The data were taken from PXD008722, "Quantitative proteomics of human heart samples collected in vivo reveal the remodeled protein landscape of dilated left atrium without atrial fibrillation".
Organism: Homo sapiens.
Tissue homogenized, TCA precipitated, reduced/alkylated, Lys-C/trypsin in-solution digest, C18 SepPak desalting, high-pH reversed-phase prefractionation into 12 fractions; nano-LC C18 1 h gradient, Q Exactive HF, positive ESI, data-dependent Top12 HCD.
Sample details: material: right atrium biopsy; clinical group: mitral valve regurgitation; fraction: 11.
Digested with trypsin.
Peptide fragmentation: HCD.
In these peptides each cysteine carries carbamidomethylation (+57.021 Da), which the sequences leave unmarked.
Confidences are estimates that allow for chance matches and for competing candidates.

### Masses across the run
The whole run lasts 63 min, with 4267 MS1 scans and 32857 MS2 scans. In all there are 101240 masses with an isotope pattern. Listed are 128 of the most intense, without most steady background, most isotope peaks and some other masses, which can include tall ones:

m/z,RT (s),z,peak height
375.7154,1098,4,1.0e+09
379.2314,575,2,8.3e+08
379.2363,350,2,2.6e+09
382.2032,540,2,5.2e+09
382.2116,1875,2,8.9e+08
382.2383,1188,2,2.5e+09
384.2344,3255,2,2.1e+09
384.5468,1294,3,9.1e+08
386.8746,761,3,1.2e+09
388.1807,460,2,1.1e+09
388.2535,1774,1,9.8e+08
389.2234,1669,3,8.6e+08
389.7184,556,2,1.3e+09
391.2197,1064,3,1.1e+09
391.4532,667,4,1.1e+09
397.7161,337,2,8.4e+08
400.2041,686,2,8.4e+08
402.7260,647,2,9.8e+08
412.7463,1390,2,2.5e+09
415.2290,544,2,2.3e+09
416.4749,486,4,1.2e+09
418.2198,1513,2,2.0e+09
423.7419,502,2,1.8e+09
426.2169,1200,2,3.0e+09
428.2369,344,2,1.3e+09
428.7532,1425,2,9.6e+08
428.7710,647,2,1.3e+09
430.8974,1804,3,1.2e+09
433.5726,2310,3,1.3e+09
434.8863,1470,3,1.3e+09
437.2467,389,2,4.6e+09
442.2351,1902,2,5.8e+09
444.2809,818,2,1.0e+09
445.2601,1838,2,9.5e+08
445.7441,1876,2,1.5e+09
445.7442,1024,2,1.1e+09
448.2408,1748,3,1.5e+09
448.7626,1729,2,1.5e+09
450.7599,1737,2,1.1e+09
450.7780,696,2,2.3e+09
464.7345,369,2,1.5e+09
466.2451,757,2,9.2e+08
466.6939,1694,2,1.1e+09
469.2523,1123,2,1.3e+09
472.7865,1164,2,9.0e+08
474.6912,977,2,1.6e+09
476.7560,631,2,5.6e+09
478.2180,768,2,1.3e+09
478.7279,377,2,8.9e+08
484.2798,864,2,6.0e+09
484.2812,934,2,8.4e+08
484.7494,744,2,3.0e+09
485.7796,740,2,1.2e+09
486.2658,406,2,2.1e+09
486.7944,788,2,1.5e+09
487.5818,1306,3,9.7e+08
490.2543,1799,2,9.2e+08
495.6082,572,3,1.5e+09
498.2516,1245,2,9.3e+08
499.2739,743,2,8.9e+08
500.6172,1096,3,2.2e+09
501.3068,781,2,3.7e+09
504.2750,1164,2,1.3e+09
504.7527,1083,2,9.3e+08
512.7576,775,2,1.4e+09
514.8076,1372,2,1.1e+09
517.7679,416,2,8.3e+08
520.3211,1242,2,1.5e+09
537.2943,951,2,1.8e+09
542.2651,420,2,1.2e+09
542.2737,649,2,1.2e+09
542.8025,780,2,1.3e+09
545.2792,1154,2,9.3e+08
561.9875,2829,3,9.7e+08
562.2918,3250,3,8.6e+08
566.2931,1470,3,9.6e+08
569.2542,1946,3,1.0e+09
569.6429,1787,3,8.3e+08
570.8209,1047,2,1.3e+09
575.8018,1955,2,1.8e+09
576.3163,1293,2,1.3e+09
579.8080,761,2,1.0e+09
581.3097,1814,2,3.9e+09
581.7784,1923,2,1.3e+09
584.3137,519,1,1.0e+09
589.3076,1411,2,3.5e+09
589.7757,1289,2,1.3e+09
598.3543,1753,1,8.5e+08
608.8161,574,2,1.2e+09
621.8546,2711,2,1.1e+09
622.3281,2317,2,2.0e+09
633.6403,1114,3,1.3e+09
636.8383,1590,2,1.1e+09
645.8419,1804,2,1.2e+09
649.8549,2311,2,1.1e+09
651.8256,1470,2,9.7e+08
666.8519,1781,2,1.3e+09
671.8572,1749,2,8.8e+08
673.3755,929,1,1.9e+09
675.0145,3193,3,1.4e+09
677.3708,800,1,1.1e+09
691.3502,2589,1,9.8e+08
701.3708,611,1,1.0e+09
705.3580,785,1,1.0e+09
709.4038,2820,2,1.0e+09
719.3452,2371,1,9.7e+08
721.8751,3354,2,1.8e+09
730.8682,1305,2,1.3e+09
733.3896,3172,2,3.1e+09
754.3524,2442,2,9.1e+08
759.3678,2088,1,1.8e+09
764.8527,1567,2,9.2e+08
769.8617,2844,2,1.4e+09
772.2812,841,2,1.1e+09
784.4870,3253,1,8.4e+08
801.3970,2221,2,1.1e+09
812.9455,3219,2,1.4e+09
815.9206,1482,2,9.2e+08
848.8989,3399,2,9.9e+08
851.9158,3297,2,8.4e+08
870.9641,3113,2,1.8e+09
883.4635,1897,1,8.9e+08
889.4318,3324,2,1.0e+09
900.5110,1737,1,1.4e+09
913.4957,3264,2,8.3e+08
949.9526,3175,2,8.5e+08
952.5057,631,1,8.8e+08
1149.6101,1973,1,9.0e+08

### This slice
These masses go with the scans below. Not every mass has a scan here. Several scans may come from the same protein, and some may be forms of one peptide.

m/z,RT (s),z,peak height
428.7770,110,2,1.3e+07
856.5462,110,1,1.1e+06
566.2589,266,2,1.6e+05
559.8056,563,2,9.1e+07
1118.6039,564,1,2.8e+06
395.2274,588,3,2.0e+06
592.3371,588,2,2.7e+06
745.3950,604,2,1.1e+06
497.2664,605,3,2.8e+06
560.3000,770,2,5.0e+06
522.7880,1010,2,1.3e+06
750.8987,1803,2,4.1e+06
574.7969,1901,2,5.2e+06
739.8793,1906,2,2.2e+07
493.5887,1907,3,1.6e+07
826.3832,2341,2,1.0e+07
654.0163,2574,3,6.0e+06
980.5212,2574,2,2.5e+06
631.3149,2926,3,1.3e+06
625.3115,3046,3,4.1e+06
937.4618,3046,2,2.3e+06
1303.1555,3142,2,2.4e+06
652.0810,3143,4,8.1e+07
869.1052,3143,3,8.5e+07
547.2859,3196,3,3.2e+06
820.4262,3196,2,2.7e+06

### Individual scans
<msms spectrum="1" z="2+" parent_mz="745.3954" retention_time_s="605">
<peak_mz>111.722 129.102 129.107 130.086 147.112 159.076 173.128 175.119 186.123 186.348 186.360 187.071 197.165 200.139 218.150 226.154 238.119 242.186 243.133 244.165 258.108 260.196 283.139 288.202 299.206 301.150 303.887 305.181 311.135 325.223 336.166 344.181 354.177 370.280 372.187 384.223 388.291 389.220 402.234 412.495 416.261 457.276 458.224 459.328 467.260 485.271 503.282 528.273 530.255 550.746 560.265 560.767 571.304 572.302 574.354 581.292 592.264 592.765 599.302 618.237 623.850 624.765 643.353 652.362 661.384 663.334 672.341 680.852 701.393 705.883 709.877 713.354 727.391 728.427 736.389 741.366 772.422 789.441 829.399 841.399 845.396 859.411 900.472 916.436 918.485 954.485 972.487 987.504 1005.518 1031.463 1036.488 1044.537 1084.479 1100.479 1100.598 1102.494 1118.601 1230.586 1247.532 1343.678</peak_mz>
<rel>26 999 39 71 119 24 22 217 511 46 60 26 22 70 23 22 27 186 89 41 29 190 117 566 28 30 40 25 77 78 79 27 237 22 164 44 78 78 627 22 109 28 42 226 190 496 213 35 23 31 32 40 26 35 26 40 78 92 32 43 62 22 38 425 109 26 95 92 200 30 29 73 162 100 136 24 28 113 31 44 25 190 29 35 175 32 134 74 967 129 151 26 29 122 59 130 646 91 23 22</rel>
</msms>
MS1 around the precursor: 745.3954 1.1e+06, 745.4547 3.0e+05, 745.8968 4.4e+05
Peaks accounted for: [(147.112, "y(1) +K"), (260.196, "y(2) +L"), (388.291, "y(3) +K"), (459.328, "y(4) +A"), (574.354, "y(5) +D"), (661.384, "y(6) +S"), (789.441, "y(7) +Q"), (918.485, "y(8) +E"), (1005.518, "y(9) +S"), (1118.601, "y(10) +I"), (623.850, "y(11)^2 +K"), (652.362, "y(12)^2 +G"), (709.877, "y(13)^2 +D"), (187.071, "b(2) +AD"), (372.187, "b(4) +GK"), (485.271, "b(5) +I"), (572.302, "b(6) +S"), (829.399, "b(8) +EQ"), (916.436, "b(9) +S"), (1031.463, "b(10) +D"), (1102.494, "b(11) +A"), (1230.586, "b(12) +K"), (1343.678, "b(13) +L"), (672.341, "b(13)^2"), (129.102, "y(1)-H2O"), (130.086, "y(1)-NH3"), (242.186, "y(2)-H2O"), (370.280, "y(3)-H2O"), (772.422, "y(7)-NH3"), (900.472, "y(8)-H2O"), (987.504, "y(9)-H2O"), (1100.598, "y(10)-H2O"), (643.353, "y(12)-H2O^2"), (354.177, "b(4)-H2O"), (467.260, "b(5)-H2O"), (1084.479, "b(11)-H2O"), (663.334, "b(13)-H2O^2"), (159.076, "a(2)"), (457.276, "a(5)"), (736.389, "precursor-H2O^2"), (186.123, "internal GK"), (200.139, "internal AK"), (258.108, "internal EQ"), (299.206, "internal GKI"), (301.150, "internal DGK"), (458.224, "internal ISEQ")]
Potential peptides:
#1 ADGKISEQSDAKLK - 0.99
Source protein: ATP synthase F(1) complex subunit alpha, mitochondrial (ATP5F1A, P25705)

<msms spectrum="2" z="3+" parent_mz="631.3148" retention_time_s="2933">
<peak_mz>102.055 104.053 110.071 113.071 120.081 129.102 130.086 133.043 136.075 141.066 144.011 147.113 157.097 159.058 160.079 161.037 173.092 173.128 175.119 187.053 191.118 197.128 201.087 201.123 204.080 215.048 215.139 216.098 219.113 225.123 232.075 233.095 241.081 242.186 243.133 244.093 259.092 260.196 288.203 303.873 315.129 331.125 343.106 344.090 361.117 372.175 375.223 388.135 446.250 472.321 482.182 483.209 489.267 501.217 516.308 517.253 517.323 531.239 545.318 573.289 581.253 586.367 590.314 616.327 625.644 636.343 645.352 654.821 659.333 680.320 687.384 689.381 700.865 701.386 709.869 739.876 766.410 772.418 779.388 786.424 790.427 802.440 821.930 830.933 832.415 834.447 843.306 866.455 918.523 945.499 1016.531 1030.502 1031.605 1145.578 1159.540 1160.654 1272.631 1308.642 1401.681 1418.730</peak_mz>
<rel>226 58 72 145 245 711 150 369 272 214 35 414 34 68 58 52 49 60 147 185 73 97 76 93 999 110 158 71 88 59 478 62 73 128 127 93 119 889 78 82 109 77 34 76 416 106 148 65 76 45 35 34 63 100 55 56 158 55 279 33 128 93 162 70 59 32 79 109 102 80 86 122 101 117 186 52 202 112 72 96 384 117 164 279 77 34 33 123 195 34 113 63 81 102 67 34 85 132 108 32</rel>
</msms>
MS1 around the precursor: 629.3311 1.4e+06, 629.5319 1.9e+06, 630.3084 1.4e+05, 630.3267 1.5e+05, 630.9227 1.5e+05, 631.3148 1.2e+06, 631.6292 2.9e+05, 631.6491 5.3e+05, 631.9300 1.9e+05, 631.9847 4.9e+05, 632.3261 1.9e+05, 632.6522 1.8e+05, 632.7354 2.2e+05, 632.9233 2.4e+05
Peaks accounted for: [(147.113, "y(1) +K"), (260.196, "y(2) +L"), (375.223, "y(3) +N(deam)"), (489.267, "y(4) +N"), (590.314, "y(5) +T"), (689.381, "y(6) +V"), (790.427, "y(7) +T"), (918.523, "y(8) +K"), (1031.605, "y(9) +L"), (516.308, "y(9)^2"), (1160.654, "y(10) +E"), (645.352, "y(11)^2 +E"), (1418.730, "y(12) +E"), (709.869, "y(12)^2"), (766.410, "y(13)^2 +L"), (830.933, "y(14)^2 +E"), (866.455, "y(15)^2 +A"), (232.075, "b(2) +CA"), (361.117, "b(3) +E"), (129.102, "y(1)-H2O"), (130.086, "y(1)-NH3"), (242.186, "y(2)-H2O"), (573.289, "y(5)-NH3"), (772.418, "y(7)-H2O"), (636.343, "y(11)-H2O^2"), (700.865, "y(12)-H2O^2"), (821.930, "y(14)-H2O^2"), (343.106, "b(3)-H2O"), (843.306, "b(7)-H2O"), (133.043, "a(1)"), (204.080, "a(2)"), (625.644, "precursor-NH3^3"), (173.092, "internal AE-CO"), (173.128, "internal TV-CO"), (201.087, "internal AE"), (201.123, "internal TV"), (215.139, "internal EL-CO"), (216.098, "internal TN"), (225.123, "internal EL-H2O"), (241.081, "internal EE-H2O"), (243.133, "internal EL"), (259.092, "internal EE"), (331.125, "internal TNN(deam)"), (372.175, "internal ELE"), (388.135, "internal EEE"), (501.217, "internal ELEE"), (102.055, "imm. E")]
Potential peptides:
#1 CAELEEELKTVTNN(deam)LK - 0.99
Source protein: Tropomyosin alpha-1 chain (TPM1, P09493)

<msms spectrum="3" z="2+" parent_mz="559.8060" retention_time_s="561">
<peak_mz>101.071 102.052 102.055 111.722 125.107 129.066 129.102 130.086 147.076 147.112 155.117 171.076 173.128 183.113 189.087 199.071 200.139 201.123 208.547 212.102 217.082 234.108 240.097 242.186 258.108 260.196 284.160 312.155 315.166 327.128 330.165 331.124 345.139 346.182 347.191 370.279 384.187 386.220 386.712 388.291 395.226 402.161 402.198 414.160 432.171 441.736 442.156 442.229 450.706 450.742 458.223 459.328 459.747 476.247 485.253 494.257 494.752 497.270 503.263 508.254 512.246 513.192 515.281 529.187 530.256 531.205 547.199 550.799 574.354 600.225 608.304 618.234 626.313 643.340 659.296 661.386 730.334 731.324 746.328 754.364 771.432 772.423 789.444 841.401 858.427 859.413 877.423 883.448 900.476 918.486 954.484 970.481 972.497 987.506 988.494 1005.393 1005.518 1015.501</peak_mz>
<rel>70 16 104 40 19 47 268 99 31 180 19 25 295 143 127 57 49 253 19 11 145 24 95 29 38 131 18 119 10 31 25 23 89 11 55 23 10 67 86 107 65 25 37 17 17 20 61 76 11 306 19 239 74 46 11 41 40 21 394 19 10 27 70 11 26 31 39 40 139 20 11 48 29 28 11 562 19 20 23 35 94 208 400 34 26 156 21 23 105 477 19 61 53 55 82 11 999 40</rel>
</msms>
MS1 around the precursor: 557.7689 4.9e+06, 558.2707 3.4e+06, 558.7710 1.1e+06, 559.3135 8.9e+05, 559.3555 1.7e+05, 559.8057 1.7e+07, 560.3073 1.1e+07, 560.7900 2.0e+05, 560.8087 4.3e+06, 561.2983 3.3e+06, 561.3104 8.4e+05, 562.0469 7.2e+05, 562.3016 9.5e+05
Against scan 1, the neutral mass is about 371.18 Da lighter. Recurring here: that scan's y(2), y(3), y(4), y(5), y(6), y(7), y(8) and y(9). Shifted by that mass: scan 1's b(6) to 201.123 (b(2) here), b(8) to 458.223 (b(4) here), b(11) to 731.324 (b(7) here), b(12) to 859.413 (b(8) here), b(13) to 972.497 (b(9) here).
Peaks accounted for: [(147.112, "y(1) +K"), (260.196, "y(2) +L"), (388.291, "y(3) +K"), (459.328, "y(4) +A"), (574.354, "y(5) +D"), (661.386, "y(6) +S"), (789.444, "y(7) +Q"), (395.226, "y(7)^2"), (918.486, "y(8) +E"), (459.747, "y(8)^2"), (1005.518, "y(9) +S"), (503.263, "y(9)^2"), (201.123, "b(2) +IS"), (330.165, "b(3) +E"), (458.223, "b(4) +Q"), (731.324, "b(7) +SDA"), (859.413, "b(8) +K"), (972.497, "b(9) +L"), (129.102, "y(1)-H2O"), (130.086, "y(1)-NH3"), (242.186, "y(2)-H2O"), (370.279, "y(3)-H2O"), (771.432, "y(7)-H2O"), (772.423, "y(7)-NH3"), (386.220, "y(7)-H2O^2"), (386.712, "y(7)-NH3^2"), (900.476, "y(8)-H2O"), (450.742, "y(8)-H2O^2"), (987.506, "y(9)-H2O"), (988.494, "y(9)-NH3"), (494.257, "y(9)-H2O^2"), (494.752, "y(9)-NH3^2"), (183.113, "b(2)-H2O"), (312.155, "b(3)-H2O"), (841.401, "b(8)-H2O"), (954.484, "b(9)-H2O"), (173.128, "a(2)"), (550.799, "precursor-H2O^2"), (189.087, "internal SE-CO"), (199.071, "internal SE-H2O"), (200.139, "internal AK"), (217.082, "internal SE"), (240.097, "internal EQ-H2O"), (258.108, "internal EQ"), (315.166, "internal DAK"), (327.128, "internal SEQ-H2O"), (331.124, "internal QSD"), (345.139, "internal SEQ"), (402.161, "internal QSDA"), (402.198, "internal SDAK"), (432.171, "internal SEQS"), (101.071, "imm. Q"), (102.055, "imm. E")]
Potential peptides:
#1 ISEQSDAKLK - 0.99
Source protein: ATP synthase F(1) complex subunit alpha, mitochondrial (ATP5F1A, P25705)

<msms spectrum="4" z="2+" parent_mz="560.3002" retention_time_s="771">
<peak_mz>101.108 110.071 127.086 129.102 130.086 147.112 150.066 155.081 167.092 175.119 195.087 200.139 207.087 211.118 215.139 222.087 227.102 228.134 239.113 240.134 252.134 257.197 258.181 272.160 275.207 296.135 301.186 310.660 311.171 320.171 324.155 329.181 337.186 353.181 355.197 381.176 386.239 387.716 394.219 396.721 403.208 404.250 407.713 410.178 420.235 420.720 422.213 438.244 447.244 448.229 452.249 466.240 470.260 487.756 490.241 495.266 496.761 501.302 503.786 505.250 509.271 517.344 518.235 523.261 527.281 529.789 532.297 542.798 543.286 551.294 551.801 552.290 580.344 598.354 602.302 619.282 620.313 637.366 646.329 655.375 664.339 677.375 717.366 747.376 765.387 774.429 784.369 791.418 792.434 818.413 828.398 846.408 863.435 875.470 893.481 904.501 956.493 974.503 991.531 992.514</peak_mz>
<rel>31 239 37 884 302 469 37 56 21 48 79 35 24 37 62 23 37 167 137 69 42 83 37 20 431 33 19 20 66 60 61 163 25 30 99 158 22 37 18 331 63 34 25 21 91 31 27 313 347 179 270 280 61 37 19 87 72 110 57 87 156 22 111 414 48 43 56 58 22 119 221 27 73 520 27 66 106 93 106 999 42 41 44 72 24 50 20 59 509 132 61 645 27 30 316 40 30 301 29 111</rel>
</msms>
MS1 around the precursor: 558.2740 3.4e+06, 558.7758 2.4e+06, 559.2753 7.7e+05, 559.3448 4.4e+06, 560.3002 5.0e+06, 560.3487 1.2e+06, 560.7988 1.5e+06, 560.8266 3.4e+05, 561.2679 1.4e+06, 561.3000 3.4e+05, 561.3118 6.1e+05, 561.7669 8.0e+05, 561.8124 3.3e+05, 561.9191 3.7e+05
Peaks accounted for: [(175.119, "y(1) +R"), (517.344, "y(4) +LTK"), (677.375, "y(5) +C"), (791.418, "y(6) +N"), (904.501, "y(7) +L"), (991.531, "y(8) +S"), (329.181, "b(3) +QSL"), (974.503, "y(8)-NH3"), (487.756, "y(8)-NH3^2"), (311.171, "b(3)-H2O"), (301.186, "a(3)"), (551.294, "precursor-H2O^2"), (101.108, "imm. K")]
Potential peptides:
#1 QSLNCLTKR - 0.90
Source protein: Glutathione S-transferase LANCL1 (LANCL1, O43813)

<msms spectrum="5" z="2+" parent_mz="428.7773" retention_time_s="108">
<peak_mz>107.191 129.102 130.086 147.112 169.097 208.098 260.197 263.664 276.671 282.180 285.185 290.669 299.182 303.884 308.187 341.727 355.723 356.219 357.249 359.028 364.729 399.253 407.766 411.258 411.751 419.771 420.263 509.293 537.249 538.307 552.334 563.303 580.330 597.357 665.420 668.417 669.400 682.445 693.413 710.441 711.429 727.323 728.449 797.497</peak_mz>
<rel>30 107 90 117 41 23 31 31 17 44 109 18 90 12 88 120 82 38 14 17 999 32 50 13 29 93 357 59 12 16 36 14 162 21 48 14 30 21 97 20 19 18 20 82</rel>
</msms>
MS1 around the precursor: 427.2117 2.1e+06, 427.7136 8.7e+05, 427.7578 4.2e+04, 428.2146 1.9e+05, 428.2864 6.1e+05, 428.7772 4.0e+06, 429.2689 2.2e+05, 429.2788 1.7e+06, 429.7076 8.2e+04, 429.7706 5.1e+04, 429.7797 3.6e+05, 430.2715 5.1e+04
Peaks accounted for: [(147.112, "y(1) +K"), (260.197, "y(2) +L"), (263.664, "b(4)^2"), (597.357, "b(5) +A"), (299.182, "b(5)^2"), (710.441, "b(6) +L"), (355.723, "b(6)^2"), (129.102, "y(1)-H2O"), (130.086, "y(1)-NH3"), (509.293, "b(4)-NH3"), (580.330, "b(5)-NH3"), (290.669, "b(5)-NH3^2"), (693.413, "b(6)-NH3"), (682.445, "a(6)"), (419.771, "precursor-H2O^2"), (420.263, "precursor-NH3^2")]
Potential peptides:
#1 RRVNALK - 0.90
Source protein: Nucleosome assembly protein 1-like 1 (NAP1L1, P55209)

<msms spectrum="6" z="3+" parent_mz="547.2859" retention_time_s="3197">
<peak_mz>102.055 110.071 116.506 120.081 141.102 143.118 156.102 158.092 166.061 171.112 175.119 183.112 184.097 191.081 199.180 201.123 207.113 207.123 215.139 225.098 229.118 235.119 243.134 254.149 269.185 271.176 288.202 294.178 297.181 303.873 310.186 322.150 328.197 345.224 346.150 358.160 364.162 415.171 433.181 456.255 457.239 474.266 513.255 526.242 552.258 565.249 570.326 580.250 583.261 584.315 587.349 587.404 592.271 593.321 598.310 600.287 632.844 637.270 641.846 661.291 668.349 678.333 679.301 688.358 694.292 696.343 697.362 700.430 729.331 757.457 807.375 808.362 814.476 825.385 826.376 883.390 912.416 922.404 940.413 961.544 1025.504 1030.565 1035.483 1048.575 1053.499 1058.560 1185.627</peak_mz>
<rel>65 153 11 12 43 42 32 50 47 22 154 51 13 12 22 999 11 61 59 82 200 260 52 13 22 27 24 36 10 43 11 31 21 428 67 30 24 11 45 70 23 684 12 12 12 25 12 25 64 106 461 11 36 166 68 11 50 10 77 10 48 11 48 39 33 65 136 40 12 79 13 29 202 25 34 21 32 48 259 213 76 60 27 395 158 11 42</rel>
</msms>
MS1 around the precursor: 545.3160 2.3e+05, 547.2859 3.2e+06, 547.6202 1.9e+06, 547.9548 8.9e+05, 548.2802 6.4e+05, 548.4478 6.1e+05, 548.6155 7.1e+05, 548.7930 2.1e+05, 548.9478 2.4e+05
Peaks accounted for: [(175.119, "y(1) +R"), (288.202, "y(2) +I"), (345.224, "y(3) +G"), (474.266, "y(4) +E"), (587.349, "y(5) +L"), (294.178, "y(5)^2"), (700.430, "y(6) +L"), (757.457, "y(7) +G"), (814.476, "y(8) +G"), (961.544, "y(9) +F"), (1048.575, "y(10) +S"), (1185.627, "y(11) +H"), (593.321, "y(11)^2"), (641.846, "y(12)^2 +P"), (229.118, "b(2) +DL"), (358.160, "b(3) +E"), (592.271, "b(5) +PH"), (679.301, "b(6) +S"), (826.376, "b(7) +F"), (883.390, "b(8) +G"), (940.413, "b(9) +G"), (1053.499, "b(10) +L"), (158.092, "y(1)-NH3"), (271.176, "y(2)-NH3"), (328.197, "y(3)-NH3"), (456.255, "y(4)-H2O"), (457.239, "y(4)-NH3"), (570.326, "y(5)-NH3"), (1030.565, "y(10)-H2O"), (584.315, "y(11)-H2O^2"), (632.844, "y(12)-H2O^2"), (697.362, "y(13)-H2O^2"), (661.291, "b(6)-H2O"), (808.362, "b(7)-H2O"), (922.404, "b(9)-H2O"), (1035.483, "b(10)-H2O"), (201.123, "a(2)"), (912.416, "a(9)"), (1025.504, "a(10)"), (143.118, "internal GL-CO"), (171.112, "internal GL"), (207.123, "internal PH-CO"), (215.139, "internal LE-CO"), (225.098, "internal HS"), (235.119, "internal PH"), (243.134, "internal LE"), (322.150, "internal PHS"), (346.150, "internal EPH-H2O"), (364.162, "internal EPH"), (526.242, "internal PHSFG"), (583.261, "internal PHSFGG"), (102.055, "imm. E"), (110.071, "imm. H"), (120.081, "imm. F")]
Potential peptides:
#1 DLEPHSFGGLLEGIR - 0.99
Source protein: TSC22 domain family protein 4 (TSC22D4, Q9Y3Q8)

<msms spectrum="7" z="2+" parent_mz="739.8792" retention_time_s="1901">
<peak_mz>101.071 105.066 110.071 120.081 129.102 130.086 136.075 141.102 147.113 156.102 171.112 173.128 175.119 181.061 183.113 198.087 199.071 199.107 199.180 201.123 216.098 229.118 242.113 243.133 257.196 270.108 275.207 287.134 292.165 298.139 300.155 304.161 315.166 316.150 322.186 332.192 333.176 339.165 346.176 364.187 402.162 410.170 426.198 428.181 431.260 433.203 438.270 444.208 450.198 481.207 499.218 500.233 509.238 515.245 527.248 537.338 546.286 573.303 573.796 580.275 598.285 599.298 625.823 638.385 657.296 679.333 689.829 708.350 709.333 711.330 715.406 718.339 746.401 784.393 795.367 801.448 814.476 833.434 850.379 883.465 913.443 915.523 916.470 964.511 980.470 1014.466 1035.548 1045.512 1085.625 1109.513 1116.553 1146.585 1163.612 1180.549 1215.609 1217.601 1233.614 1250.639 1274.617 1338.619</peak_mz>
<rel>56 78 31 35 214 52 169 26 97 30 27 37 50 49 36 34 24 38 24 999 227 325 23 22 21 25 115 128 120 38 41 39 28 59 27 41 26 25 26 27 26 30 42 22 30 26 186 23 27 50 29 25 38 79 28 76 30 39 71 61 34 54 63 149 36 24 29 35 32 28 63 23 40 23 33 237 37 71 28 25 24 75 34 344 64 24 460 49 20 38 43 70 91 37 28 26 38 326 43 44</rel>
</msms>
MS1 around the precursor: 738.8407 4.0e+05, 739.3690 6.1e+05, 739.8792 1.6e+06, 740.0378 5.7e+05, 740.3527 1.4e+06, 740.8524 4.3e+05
Peaks accounted for: [(147.113, "y(1) +K"), (275.207, "y(2) +K"), (438.270, "y(3) +Y"), (537.338, "y(4) +V"), (638.385, "y(5) +T"), (801.448, "y(6) +Y"), (964.511, "y(7) +Y"), (1035.548, "y(8) +A"), (1163.612, "y(9) +Q"), (1250.639, "y(10) +S"), (625.823, "y(10)^2"), (229.118, "b(2) +DI"), (316.150, "b(3) +S"), (444.208, "b(4) +Q"), (515.245, "b(5) +A"), (129.102, "y(1)-H2O"), (130.086, "y(1)-NH3"), (257.196, "y(2)-H2O"), (1146.585, "y(9)-NH3"), (573.303, "y(9)-H2O^2"), (573.796, "y(9)-NH3^2"), (1233.614, "y(10)-NH3"), (298.139, "b(3)-H2O"), (426.198, "b(4)-H2O"), (201.123, "a(2)"), (198.087, "internal SQ-H2O"), (216.098, "internal SQ"), (287.134, "internal SQA"), (292.165, "internal YK"), (346.176, "internal YTV-H2O"), (364.187, "internal YTV"), (410.170, "internal YYT-H2O"), (428.181, "internal YYT"), (450.198, "internal SQAY"), (499.218, "internal AYYT"), (527.248, "internal YYTV"), (101.071, "imm. Q"), (136.075, "imm. Y")]
Potential peptides:
#1 DISQAYYTVYKK - 0.99
Source protein: Annexin A3 (ANXA3, P12429)

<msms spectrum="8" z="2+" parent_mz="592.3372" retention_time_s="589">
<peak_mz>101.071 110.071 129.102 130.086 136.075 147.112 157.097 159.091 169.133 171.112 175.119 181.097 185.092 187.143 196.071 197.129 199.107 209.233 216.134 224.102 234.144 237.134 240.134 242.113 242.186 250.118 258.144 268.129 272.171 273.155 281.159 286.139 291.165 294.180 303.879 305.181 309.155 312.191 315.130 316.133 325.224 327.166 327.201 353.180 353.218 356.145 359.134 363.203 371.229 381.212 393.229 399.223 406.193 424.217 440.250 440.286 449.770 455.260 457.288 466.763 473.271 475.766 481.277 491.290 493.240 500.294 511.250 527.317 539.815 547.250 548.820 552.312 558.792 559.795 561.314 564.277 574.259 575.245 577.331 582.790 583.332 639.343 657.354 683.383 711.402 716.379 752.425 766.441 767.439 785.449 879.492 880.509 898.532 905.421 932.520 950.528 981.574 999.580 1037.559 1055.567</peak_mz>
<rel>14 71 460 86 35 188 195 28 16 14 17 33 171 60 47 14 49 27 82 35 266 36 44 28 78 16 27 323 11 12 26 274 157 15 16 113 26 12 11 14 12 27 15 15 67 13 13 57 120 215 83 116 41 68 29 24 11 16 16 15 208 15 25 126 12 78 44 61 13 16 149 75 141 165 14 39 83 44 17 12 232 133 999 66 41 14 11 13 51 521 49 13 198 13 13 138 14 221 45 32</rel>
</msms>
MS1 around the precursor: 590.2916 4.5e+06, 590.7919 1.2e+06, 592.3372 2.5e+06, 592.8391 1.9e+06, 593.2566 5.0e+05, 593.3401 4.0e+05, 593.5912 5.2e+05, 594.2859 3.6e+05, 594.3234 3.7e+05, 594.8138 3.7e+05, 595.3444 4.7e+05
Peaks accounted for: [(147.112, "y(1) +K"), (234.144, "y(2) +S"), (305.181, "y(3) +A"), (473.271, "y(5) +PA"), (657.354, "y(7) +PS"), (785.449, "y(8) +K"), (393.229, "y(8)^2"), (898.532, "y(9) +I"), (449.770, "y(9)^2"), (999.580, "y(10) +T"), (500.294, "y(10)^2"), (548.820, "y(11)^2 +P"), (185.092, "b(2) +SP"), (286.139, "b(3) +T"), (399.223, "b(4) +I"), (527.317, "b(5) +K"), (711.402, "b(7) +PS"), (879.492, "b(9) +PA"), (440.250, "b(9)^2"), (950.528, "b(10) +A"), (475.766, "b(10)^2"), (1037.559, "b(11) +S"), (129.102, "y(1)-H2O"), (130.086, "y(1)-NH3"), (216.134, "y(2)-H2O"), (455.260, "y(5)-H2O"), (639.343, "y(7)-H2O"), (767.439, "y(8)-H2O"), (981.574, "y(10)-H2O"), (491.290, "y(10)-H2O^2"), (539.815, "y(11)-H2O^2"), (268.129, "b(3)-H2O"), (381.212, "b(4)-H2O"), (932.520, "b(10)-H2O"), (466.763, "b(10)-H2O^2"), (157.097, "a(2)"), (258.144, "a(3)"), (371.229, "a(4)"), (583.332, "precursor-H2O^2"), (171.112, "internal PT-CO"), (181.097, "internal PT-H2O"), (199.107, "internal PT"), (240.134, "internal PAA"), (242.186, "internal IK"), (294.180, "internal PTI-H2O"), (312.191, "internal PTI"), (327.166, "internal SPAA"), (353.180, "internal PSPA"), (424.217, "internal PSPAA"), (440.286, "internal PTIK"), (511.250, "internal PSPAAS")]
Potential peptides:
#1 SPTIKPSPAASK - 0.99
Source protein: Thioredoxin-dependent peroxide reductase, mitochondrial (PRDX3, P30048)

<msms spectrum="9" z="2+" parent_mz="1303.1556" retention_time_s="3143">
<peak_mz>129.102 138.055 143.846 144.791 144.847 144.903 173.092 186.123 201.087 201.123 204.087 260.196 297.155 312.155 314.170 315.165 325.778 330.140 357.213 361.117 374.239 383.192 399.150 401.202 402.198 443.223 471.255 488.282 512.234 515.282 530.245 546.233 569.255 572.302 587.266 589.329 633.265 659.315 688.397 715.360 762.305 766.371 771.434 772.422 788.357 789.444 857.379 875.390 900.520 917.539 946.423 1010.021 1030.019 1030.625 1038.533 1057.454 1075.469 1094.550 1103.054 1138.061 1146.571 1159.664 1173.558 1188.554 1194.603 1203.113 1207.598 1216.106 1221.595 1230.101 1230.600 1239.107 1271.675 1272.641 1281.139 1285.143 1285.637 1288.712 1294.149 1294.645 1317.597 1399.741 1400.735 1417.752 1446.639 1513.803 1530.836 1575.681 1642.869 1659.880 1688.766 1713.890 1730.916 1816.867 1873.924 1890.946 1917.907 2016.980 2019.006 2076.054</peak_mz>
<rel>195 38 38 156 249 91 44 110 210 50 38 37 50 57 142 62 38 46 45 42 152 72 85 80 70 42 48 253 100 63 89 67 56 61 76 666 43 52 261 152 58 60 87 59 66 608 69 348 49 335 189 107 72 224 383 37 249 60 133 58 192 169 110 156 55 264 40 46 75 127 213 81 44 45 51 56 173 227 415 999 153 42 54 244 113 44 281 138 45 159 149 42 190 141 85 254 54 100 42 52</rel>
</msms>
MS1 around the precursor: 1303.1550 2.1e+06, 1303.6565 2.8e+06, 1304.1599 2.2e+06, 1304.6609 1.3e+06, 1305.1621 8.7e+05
Peaks accounted for: [(260.196, "y(2) +LK"), (374.239, "y(3) +N"), (488.282, "y(4) +N"), (589.329, "y(5) +T"), (688.397, "y(6) +V"), (789.444, "y(7) +T"), (917.539, "y(8) +K"), (1030.625, "y(9) +L"), (1159.664, "y(10) +E"), (1288.712, "y(11) +E"), (1417.752, "y(12) +E"), (1530.836, "y(13) +L"), (1659.880, "y(14) +E"), (1730.916, "y(15) +A"), (1890.946, "y(16) +C"), (1010.021, "y(17)^2 +K"), (2076.054, "y(18) +G"), (1038.533, "y(18)^2"), (1103.054, "y(19)^2 +E"), (1146.571, "y(20)^2 +S"), (1203.113, "y(21)^2 +L"), (201.087, "b(2) +AE"), (314.170, "b(3) +L"), (401.202, "b(4) +S"), (530.245, "b(5) +E"), (587.266, "b(6) +G"), (715.360, "b(7) +K"), (875.390, "b(8) +C"), (946.423, "b(9) +A"), (1075.469, "b(10) +E"), (1188.554, "b(11) +L"), (1317.597, "b(12) +E"), (1446.639, "b(13) +E"), (1575.681, "b(14) +E"), (1688.766, "b(15) +L"), (1816.867, "b(16) +K"), (1917.907, "b(17) +T"), (2016.980, "b(18) +V"), (1173.558, "b(21)^2 +TNN"), (1230.101, "b(22)^2 +L"), (129.102, "y(1)-H2O"), (357.213, "y(3)-NH3"), (471.255, "y(4)-NH3"), (572.302, "y(5)-NH3"), (771.434, "y(7)-H2O"), (772.422, "y(7)-NH3"), (900.520, "y(8)-NH3"), (1271.675, "y(11)-NH3"), (1399.741, "y(12)-H2O"), (1400.735, "y(12)-NH3"), (1513.803, "y(13)-NH3"), (1713.890, "y(15)-NH3"), (1873.924, "y(16)-NH3"), (1030.019, "y(18)-NH3^2"), (1094.550, "y(19)-NH3^2"), (1138.061, "y(20)-NH3^2"), (1194.603, "y(21)-NH3^2"), (383.192, "b(4)-H2O"), (512.234, "b(5)-H2O"), (569.255, "b(6)-H2O"), (857.379, "b(8)-H2O"), (1057.454, "b(10)-H2O"), (1221.595, "b(22)-NH3^2"), (173.092, "a(2)"), (1294.149, "precursor-H2O^2"), (1294.645, "precursor-NH3^2"), (186.123, "internal GK"), (201.123, "internal LS"), (297.155, "internal EGK-H2O"), (315.165, "internal EGK"), (330.140, "internal TNN"), (361.117, "internal CAE"), (402.198, "internal SEGK"), (443.223, "internal TNNL"), (1230.600, "b(22)^2 isotope")]
Potential peptides:
#1 AELSEGKCAELEEELKTVTNNLK - 0.99
Source protein: Tropomyosin alpha-1 chain (TPM1, P09493)

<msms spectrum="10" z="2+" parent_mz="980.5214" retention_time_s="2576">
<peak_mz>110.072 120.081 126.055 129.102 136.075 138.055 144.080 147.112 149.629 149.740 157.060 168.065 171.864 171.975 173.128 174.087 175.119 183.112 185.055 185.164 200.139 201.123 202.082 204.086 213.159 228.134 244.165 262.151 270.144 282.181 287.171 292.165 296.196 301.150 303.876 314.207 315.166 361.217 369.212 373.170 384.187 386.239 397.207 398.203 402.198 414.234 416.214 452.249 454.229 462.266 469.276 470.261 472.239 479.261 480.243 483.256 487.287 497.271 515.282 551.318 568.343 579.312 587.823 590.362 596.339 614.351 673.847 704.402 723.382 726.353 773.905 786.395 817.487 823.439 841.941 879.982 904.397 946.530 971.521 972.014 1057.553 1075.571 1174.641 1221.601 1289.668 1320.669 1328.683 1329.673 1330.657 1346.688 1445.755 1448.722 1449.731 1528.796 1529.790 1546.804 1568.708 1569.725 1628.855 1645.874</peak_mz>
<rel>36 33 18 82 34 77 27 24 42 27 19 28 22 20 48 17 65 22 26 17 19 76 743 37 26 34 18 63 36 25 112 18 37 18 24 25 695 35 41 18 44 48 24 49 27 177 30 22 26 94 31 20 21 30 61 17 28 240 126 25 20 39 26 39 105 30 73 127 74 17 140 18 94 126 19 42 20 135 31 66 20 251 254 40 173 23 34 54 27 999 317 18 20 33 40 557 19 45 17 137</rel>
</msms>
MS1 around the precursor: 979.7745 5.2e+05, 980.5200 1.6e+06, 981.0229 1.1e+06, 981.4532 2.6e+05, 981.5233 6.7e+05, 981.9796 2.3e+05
Peaks accounted for: [(175.119, "y(1) +R"), (262.151, "y(2) +S"), (361.217, "y(3) +V"), (462.266, "y(4) +T"), (590.362, "y(5) +K"), (704.402, "y(6) +N"), (817.487, "y(7) +I"), (946.530, "y(8) +E"), (1075.571, "y(9) +E"), (1174.641, "y(10) +V"), (587.823, "y(10)^2"), (1289.668, "y(11) +D"), (1346.688, "y(12) +G"), (673.847, "y(12)^2"), (1445.755, "y(13) +V"), (723.382, "y(13)^2"), (1546.804, "y(14) +T"), (773.905, "y(14)^2"), (1645.874, "y(15) +V"), (823.439, "y(15)^2"), (879.982, "y(16)^2 +I"), (202.082, "b(2) +SN"), (315.166, "b(3) +I"), (414.234, "b(4) +V"), (515.282, "b(5) +T"), (614.351, "b(6) +V"), (786.395, "b(8) +GD"), (1057.553, "y(9)-H2O"), (579.312, "y(10)-NH3^2"), (1328.683, "y(12)-H2O"), (1329.673, "y(12)-NH3"), (1528.796, "y(14)-H2O"), (1529.790, "y(14)-NH3"), (1628.855, "y(15)-NH3"), (185.055, "b(2)-NH3"), (397.207, "b(4)-NH3"), (497.271, "b(5)-H2O"), (596.339, "b(6)-H2O"), (174.087, "a(2)"), (287.171, "a(3)"), (386.239, "a(4)"), (487.287, "a(5)"), (971.521, "precursor-H2O^2"), (972.014, "precursor-NH3^2"), (173.128, "internal VT-CO"), (183.112, "internal VT-H2O"), (185.164, "internal IV-CO"), (200.139, "internal NI-CO"), (201.123, "internal VT"), (213.159, "internal IV"), (228.134, "internal NI"), (296.196, "internal IVT-H2O"), (314.207, "internal IVT"), (373.170, "internal TVGD")]
Potential peptides:
#1 SNIVTVGDVEEINKTVSR - 0.99
Source protein: Utrophin (UTRN, P46939)

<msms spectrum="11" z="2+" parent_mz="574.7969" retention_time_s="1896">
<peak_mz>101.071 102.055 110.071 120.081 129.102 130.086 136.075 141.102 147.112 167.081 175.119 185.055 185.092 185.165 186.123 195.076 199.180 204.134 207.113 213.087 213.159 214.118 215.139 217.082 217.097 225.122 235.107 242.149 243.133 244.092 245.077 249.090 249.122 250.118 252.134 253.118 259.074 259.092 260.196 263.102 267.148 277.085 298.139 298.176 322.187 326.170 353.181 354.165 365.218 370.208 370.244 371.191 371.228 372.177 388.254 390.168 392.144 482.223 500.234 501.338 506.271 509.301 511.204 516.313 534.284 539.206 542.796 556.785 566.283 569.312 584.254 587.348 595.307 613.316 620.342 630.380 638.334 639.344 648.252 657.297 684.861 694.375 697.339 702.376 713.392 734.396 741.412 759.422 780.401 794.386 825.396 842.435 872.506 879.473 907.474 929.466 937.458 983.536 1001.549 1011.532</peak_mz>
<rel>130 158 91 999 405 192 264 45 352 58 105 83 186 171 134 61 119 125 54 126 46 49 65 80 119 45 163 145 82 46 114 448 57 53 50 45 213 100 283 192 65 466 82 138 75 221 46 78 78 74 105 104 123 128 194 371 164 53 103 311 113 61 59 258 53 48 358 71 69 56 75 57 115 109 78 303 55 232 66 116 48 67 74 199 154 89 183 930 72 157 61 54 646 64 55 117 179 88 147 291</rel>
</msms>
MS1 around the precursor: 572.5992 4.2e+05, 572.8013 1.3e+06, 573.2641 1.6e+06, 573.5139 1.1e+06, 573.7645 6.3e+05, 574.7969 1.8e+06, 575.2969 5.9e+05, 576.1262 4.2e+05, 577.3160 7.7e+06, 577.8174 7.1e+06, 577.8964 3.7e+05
Peaks accounted for: [(147.112, "y(1) +K"), (260.196, "y(2) +L"), (388.254, "y(3) +Q"), (501.338, "y(4) +I"), (630.380, "y(5) +E"), (759.422, "y(6) +Q(deam)"), (872.506, "y(7) +L"), (1001.549, "y(8) +E"), (277.085, "b(2) +M(ox)E"), (390.168, "b(3) +L"), (648.252, "b(5) +Q(deam)E"), (129.102, "y(1)-H2O"), (130.086, "y(1)-NH3"), (370.244, "y(3)-H2O"), (371.228, "y(3)-NH3"), (741.412, "y(6)-H2O"), (983.536, "y(8)-H2O"), (213.087, "b(2)-CH4SO"), (259.074, "b(2)-H2O"), (326.170, "b(3)-CH4SO"), (584.254, "b(5)-CH4SO"), (697.339, "b(6)-CH4SO"), (825.396, "b(7)-CH4SO"), (249.090, "a(2)"), (542.796, "precursor-CH4SO^2"), (566.283, "precursor-NH3^2"), (353.181, "internal EIQ-H2O"), (354.165, "internal ELQ(deam)-H2O"), (371.191, "internal EIQ"), (372.177, "internal ELQ(deam)"), (500.234, "internal Q(deam)EIQ"), (101.071, "imm. Q"), (102.055, "imm. E")]
Potential peptides:
#1 M(ox)ELQ(deam)EIQLK - 0.50
#2 M(ox)EIQ(deam)EIQLK - 0.50
The sequence fits with Ile and with Leu.
Source protein: Tropomyosin alpha-1 chain (TPM1, P09493) (or a close relative)

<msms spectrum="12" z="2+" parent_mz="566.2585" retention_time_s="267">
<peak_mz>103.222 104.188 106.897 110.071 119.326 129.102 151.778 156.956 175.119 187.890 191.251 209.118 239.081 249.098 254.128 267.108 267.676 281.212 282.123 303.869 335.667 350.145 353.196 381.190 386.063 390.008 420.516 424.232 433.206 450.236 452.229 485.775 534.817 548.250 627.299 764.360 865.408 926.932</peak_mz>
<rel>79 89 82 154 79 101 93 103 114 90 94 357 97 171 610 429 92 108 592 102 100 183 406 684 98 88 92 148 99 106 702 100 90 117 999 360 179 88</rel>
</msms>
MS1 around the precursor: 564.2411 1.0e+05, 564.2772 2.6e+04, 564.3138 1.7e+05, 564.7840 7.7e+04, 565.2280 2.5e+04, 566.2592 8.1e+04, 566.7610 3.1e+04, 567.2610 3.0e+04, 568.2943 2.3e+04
Peaks accounted for: [(175.119, "y(1) +R"), (627.299, "y(5)"), (764.360, "y(6) +H"), (865.408, "y(7) +T"), (433.206, "y(7)^2"), (267.108, "b(2) +EH"), (249.098, "b(2)-H2O"), (350.145, "b(3)-H2O"), (110.071, "imm. H")]
Potential peptides:
#1 EHTHPSMHR - 0.98
Source protein: Son of sevenless homolog 1 (SOS1, Q07889)

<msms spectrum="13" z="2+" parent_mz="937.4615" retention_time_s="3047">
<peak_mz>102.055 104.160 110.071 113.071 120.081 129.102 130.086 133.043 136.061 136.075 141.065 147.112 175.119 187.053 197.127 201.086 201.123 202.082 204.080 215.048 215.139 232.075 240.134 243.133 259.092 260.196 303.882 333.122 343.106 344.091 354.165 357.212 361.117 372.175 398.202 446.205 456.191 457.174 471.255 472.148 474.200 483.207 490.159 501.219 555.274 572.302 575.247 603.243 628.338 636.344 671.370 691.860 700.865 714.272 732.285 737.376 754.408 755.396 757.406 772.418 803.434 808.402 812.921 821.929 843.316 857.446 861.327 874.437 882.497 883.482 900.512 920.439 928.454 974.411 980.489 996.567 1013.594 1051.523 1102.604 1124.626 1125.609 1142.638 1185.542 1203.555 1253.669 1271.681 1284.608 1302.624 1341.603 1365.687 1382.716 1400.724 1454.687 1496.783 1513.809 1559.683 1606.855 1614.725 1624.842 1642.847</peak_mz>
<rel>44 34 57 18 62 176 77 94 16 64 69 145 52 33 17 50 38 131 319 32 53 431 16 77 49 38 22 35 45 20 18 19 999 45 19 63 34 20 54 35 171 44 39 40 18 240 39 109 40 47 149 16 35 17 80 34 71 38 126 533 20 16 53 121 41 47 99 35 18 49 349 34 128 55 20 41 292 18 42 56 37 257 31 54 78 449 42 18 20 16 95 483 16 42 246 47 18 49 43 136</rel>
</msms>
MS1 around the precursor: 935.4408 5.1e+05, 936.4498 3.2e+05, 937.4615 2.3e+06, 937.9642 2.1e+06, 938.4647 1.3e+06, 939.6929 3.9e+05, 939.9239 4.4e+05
Compared with scan 2, this peptide measures about 18.01 Da lighter. Shared peaks include scan 2's b(2), b(3), y(1) and y(2). Moved by the same mass: scan 2's y(3) to 357.212, y(4) to 471.255, y(5) to 572.302, y(6) to 671.370, y(7) to 772.418.
Peaks accounted for: [(147.112, "y(1) +K"), (260.196, "y(2) +L"), (357.212, "y(3) +N(-nh3)"), (471.255, "y(4) +N"), (572.302, "y(5) +T"), (671.370, "y(6) +V"), (772.418, "y(7) +T"), (900.512, "y(8) +K"), (1013.594, "y(9) +L"), (1142.638, "y(10) +E"), (1271.681, "y(11) +E"), (636.344, "y(11)^2"), (1400.724, "y(12) +E"), (700.865, "y(12)^2"), (1513.809, "y(13) +L"), (757.406, "y(13)^2"), (1642.847, "y(14) +E"), (821.929, "y(14)^2"), (857.446, "y(15)^2 +A"), (232.075, "b(2) +CA"), (361.117, "b(3) +E"), (474.200, "b(4) +L"), (603.243, "b(5) +E"), (732.285, "b(6) +E"), (861.327, "b(7) +E"), (974.411, "b(8) +L"), (1203.555, "b(10) +KT"), (1302.624, "b(11) +V"), (1614.725, "b(14) +TNN(-nh3)"), (129.102, "y(1)-H2O"), (130.086, "y(1)-NH3"), (555.274, "y(5)-NH3"), (754.408, "y(7)-H2O"), (755.396, "y(7)-NH3"), (882.497, "y(8)-H2O"), (883.482, "y(8)-NH3"), (996.567, "y(9)-NH3"), (1124.626, "y(10)-H2O"), (1125.609, "y(10)-NH3"), (1253.669, "y(11)-H2O"), (1382.716, "y(12)-H2O"), (691.860, "y(12)-H2O^2"), (1496.783, "y(13)-NH3"), (1624.842, "y(14)-H2O"), (812.921, "y(14)-H2O^2"), (343.106, "b(3)-H2O"), (456.191, "b(4)-H2O"), (714.272, "b(6)-H2O"), (843.316, "b(7)-H2O"), (1185.542, "b(10)-H2O"), (1284.608, "b(11)-H2O"), (133.043, "a(1)"), (204.080, "a(2)"), (333.122, "a(3)"), (446.205, "a(4)"), (575.247, "a(5)"), (928.454, "precursor-H2O^2"), (201.086, "internal AE"), (201.123, "internal TV"), (215.139, "internal EL-CO"), (243.133, "internal EL"), (259.092, "internal EE"), (354.165, "internal ELE-H2O"), (372.175, "internal ELE"), (501.219, "internal ELEE"), (102.055, "imm. E")]
Potential peptides:
#1 CAELEEELKTVTNN(-nh3)LK - 0.50
#2 CAELEEELKTVTN(-nh3)NLK - 0.20
The fragments leave the site open.
Source protein: Tropomyosin alpha-1 chain (TPM1, P09493), if the peptide is right

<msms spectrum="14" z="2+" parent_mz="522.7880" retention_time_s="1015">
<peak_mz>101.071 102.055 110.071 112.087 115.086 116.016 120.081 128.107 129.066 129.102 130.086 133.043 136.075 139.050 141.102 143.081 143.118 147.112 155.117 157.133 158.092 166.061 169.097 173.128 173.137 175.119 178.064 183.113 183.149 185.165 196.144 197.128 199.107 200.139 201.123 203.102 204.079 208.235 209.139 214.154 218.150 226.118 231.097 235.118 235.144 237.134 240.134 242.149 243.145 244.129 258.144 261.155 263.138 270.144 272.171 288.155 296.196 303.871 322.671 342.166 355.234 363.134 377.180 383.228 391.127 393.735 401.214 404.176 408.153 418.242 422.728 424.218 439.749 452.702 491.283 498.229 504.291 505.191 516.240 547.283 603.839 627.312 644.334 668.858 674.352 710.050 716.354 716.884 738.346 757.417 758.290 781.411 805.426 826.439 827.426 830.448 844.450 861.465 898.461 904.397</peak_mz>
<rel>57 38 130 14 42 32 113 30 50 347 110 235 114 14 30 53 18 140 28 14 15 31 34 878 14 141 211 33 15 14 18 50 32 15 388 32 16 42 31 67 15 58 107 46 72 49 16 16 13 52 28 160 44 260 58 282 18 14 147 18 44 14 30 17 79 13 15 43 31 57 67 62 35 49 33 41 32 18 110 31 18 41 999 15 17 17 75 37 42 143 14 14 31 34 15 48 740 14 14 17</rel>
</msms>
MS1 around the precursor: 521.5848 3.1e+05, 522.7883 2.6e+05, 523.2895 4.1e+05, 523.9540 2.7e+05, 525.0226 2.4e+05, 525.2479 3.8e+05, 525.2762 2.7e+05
Peaks accounted for: [(147.112, "y(1) +K"), (418.242, "y(3) +RD"), (547.283, "y(4) +E"), (644.334, "y(5) +P"), (322.671, "y(5)^2"), (757.417, "y(6) +L"), (844.450, "y(7) +S"), (422.728, "y(7)^2"), (201.123, "b(2) +SL"), (288.155, "b(3) +S"), (898.461, "b(8)"), (129.102, "y(1)-H2O"), (130.086, "y(1)-NH3"), (244.129, "y(2)-H2O"), (401.214, "y(3)-NH3"), (627.312, "y(5)-NH3"), (826.439, "y(7)-H2O"), (827.426, "y(7)-NH3"), (183.113, "b(2)-H2O"), (270.144, "b(3)-H2O"), (383.228, "b(4)-H2O"), (173.128, "a(2)"), (498.229, "internal PERD"), (102.055, "imm. E"), (112.087, "imm. R-NH3")]
Potential peptides:
#1 SLSLPERDK - 0.99
Source protein: Utrophin (UTRN, P46939)

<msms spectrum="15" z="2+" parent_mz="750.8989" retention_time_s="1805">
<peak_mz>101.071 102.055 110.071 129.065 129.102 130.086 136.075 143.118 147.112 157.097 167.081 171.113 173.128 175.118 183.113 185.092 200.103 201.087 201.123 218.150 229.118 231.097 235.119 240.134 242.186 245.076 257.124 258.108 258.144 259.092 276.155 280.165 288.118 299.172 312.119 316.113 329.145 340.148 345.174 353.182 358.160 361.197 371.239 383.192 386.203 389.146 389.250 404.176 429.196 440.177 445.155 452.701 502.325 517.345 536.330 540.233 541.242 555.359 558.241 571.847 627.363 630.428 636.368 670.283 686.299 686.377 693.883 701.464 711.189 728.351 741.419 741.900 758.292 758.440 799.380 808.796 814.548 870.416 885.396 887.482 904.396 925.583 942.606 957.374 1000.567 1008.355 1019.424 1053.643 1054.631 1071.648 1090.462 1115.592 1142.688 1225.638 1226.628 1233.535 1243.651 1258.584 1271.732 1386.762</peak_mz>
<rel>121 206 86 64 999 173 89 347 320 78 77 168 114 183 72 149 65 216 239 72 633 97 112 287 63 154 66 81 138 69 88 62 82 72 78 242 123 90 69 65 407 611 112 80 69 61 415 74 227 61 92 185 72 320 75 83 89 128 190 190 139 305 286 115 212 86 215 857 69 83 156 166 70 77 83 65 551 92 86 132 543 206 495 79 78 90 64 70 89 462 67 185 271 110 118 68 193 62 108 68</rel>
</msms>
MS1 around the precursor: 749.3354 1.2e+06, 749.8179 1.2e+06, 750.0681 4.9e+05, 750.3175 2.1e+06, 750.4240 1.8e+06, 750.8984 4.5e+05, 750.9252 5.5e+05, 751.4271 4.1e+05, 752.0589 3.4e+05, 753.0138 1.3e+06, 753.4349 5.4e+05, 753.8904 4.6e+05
Peaks accounted for: [(147.112, "y(1) +K"), (276.155, "y(2) +E"), (502.325, "y(4) +LL"), (758.440, "y(6) +QQ"), (887.482, "y(7) +E"), (1000.567, "y(8) +L"), (1115.592, "y(9) +D"), (1243.651, "y(10) +Q"), (686.377, "y(11)^2 +K"), (258.144, "b(2) +EK"), (386.203, "b(3) +Q"), (1225.638, "b(10)"), (129.102, "y(1)-H2O"), (130.086, "y(1)-NH3"), (741.419, "y(6)-NH3"), (1226.628, "y(10)-NH3"), (240.134, "b(2)-H2O"), (102.055, "a(1)"), (101.071, "imm. Q")]
Potential peptides:
#1 EKQDLEQQLLEK - 0.99
Source protein: Golgin subfamily A member 1 (GOLGA1, Q92805)
Likely co-fragmented peptide: LDEAEQLALKGGKK (2+), giving b(2) 229.118, b(3) 358.160, y(4) 389.250, b(4) 429.196, y(5) 517.345, b(5) 558.241, y(6) 630.428, b(6) 686.299, y(7) 701.464, b(7) 799.380, y(8) 814.548, b(8) 870.416, y(9) 942.606, y(10) 1071.648, y(11) 1142.688, y(12) 1271.732, y(13) 1386.762

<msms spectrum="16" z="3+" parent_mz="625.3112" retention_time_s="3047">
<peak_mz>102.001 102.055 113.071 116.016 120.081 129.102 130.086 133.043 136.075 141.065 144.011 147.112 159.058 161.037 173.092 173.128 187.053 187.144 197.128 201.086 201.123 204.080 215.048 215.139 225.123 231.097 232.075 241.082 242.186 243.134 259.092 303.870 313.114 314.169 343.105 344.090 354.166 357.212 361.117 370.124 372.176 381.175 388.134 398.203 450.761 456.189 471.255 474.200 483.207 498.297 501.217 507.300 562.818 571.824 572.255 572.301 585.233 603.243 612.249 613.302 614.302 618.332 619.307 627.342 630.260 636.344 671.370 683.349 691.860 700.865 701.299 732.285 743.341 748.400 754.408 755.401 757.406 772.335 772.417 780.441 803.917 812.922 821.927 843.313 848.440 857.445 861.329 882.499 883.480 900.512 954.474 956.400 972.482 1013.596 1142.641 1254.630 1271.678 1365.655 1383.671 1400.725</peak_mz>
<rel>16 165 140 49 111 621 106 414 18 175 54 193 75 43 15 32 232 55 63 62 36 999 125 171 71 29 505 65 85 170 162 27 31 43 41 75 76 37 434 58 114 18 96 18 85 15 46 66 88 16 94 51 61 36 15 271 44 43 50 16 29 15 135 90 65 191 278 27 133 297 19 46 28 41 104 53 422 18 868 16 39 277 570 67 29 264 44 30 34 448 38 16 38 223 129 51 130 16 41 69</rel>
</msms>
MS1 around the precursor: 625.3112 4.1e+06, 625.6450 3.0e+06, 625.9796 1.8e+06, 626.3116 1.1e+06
Peaks accounted for: [(147.112, "y(1) +K"), (357.212, "y(3) +N(-nh3)L"), (471.255, "y(4) +N"), (572.301, "y(5) +T"), (671.370, "y(6) +V"), (772.417, "y(7) +T"), (900.512, "y(8) +K"), (450.761, "y(8)^2"), (1013.596, "y(9) +L"), (507.300, "y(9)^2"), (1142.641, "y(10) +E"), (571.824, "y(10)^2"), (1271.678, "y(11) +E"), (636.344, "y(11)^2"), (1400.725, "y(12) +E"), (700.865, "y(12)^2"), (757.406, "y(13)^2 +L"), (821.927, "y(14)^2 +E"), (857.445, "y(15)^2 +A"), (232.075, "b(2) +CA"), (361.117, "b(3) +E"), (474.200, "b(4) +L"), (603.243, "b(5) +E"), (732.285, "b(6) +E"), (861.329, "b(7) +E"), (129.102, "y(1)-H2O"), (130.086, "y(1)-NH3"), (242.186, "y(2)-H2O"), (754.408, "y(7)-H2O"), (882.499, "y(8)-H2O"), (883.480, "y(8)-NH3"), (498.297, "y(9)-H2O^2"), (562.818, "y(10)-H2O^2"), (627.342, "y(11)-H2O^2"), (691.860, "y(12)-H2O^2"), (748.400, "y(13)-H2O^2"), (812.922, "y(14)-H2O^2"), (848.440, "y(15)-H2O^2"), (343.105, "b(3)-H2O"), (456.189, "b(4)-H2O"), (585.233, "b(5)-H2O"), (843.313, "b(7)-H2O"), (956.400, "b(8)-H2O"), (133.043, "a(1)"), (204.080, "a(2)"), (619.307, "precursor-H2O^3"), (173.092, "internal AE-CO"), (173.128, "internal TV-CO"), (201.086, "internal AE"), (201.123, "internal TV"), (215.139, "internal EL-CO"), (225.123, "internal EL-H2O"), (231.097, "internal EE-CO"), (241.082, "internal EE-H2O"), (243.134, "internal EL"), (259.092, "internal EE"), (313.114, "internal TNN(-nh3)"), (314.169, "internal AEL"), (354.166, "internal ELE-H2O"), (370.124, "internal EEE-H2O"), (372.176, "internal ELE"), (388.134, "internal EEE"), (501.217, "internal ELEE"), (102.055, "imm. E")]
Potential peptides:
#1 CAELEEELKTVTNN(-nh3)LK - 0.45
#2 CAELEEELKTVTN(-nh3)NLK - 0.30
The fragments leave the site open.
Source protein: Tropomyosin alpha-1 chain (TPM1, P09493), if the peptide is right

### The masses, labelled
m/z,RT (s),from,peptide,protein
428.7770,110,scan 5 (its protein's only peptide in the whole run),RRVNALK,NAP1L1 (rests on one peptide)
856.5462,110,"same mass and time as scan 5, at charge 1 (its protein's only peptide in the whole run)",RRVNALK,NAP1L1 (rests on one peptide)
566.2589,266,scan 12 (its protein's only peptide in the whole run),EHTHPSMHR,SOS1 (rests on one peptide)
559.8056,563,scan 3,ISEQSDAKLK,ATP5F1A
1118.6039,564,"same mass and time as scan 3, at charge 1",ISEQSDAKLK,ATP5F1A
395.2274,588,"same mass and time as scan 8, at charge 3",SPTIKPSPAASK,PRDX3
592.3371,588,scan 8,SPTIKPSPAASK,PRDX3
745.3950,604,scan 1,ADGKISEQSDAKLK,ATP5F1A
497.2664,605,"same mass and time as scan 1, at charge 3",ADGKISEQSDAKLK,ATP5F1A
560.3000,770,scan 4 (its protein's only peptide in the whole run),QSLNCLTKR,LANCL1 (rests on one peptide)
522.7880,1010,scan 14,SLSLPERDK,UTRN
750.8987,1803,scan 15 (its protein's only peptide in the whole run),EKQDLEQQLLEK,GOLGA1 (rests on one peptide)
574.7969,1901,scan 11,M(ox)ELQ(deam)EIQLK (I or L uncertain),TPM1 (or a close relative)
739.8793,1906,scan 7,DISQAYYTVYKK,ANXA3
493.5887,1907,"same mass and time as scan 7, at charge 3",DISQAYYTVYKK,ANXA3
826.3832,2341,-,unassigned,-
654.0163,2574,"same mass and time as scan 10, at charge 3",SNIVTVGDVEEINKTVSR,UTRN
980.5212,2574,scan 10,SNIVTVGDVEEINKTVSR,UTRN
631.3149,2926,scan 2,CAELEEELKTVTNN(deam)LK,TPM1
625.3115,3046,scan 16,CAELEEELKTVTNN(-nh3)LK (only a guess),"TPM1, if the peptide is right"
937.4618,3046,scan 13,CAELEEELKTVTNN(-nh3)LK (uncertain),"TPM1, if the peptide is right"
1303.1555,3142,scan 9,AELSEGKCAELEEELKTVTNNLK,TPM1
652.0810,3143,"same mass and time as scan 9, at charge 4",AELSEGKCAELEEELKTVTNNLK,TPM1
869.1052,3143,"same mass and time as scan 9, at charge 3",AELSEGKCAELEEELKTVTNNLK,TPM1
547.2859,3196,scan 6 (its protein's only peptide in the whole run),DLEPHSFGGLLEGIR,TSC22D4 (rests on one peptide)
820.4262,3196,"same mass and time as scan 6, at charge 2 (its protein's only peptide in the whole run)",DLEPHSFGGLLEGIR,TSC22D4 (rests on one peptide)

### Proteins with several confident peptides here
- Scans 1 and 3: 2 peptides of ATP synthase F(1) complex subunit alpha, mitochondrial (ATP5F1A, P25705). These scans cover residues 528-541 of its 553 residues.
- Scans 2, 9 and 11: 3 peptides of Tropomyosin alpha-1 chain (TPM1, P09493). These scans cover residues 141-149 and 183-205 of its 284 residues. 1 of the peptides could also come from a close relative. Scans 13 and 16 may belong here too.
- Scans 10 and 14: 2 peptides of Utrophin (UTRN, P46939). These scans cover residues 2151-2159 and 2251-2268 of its 3433 residues.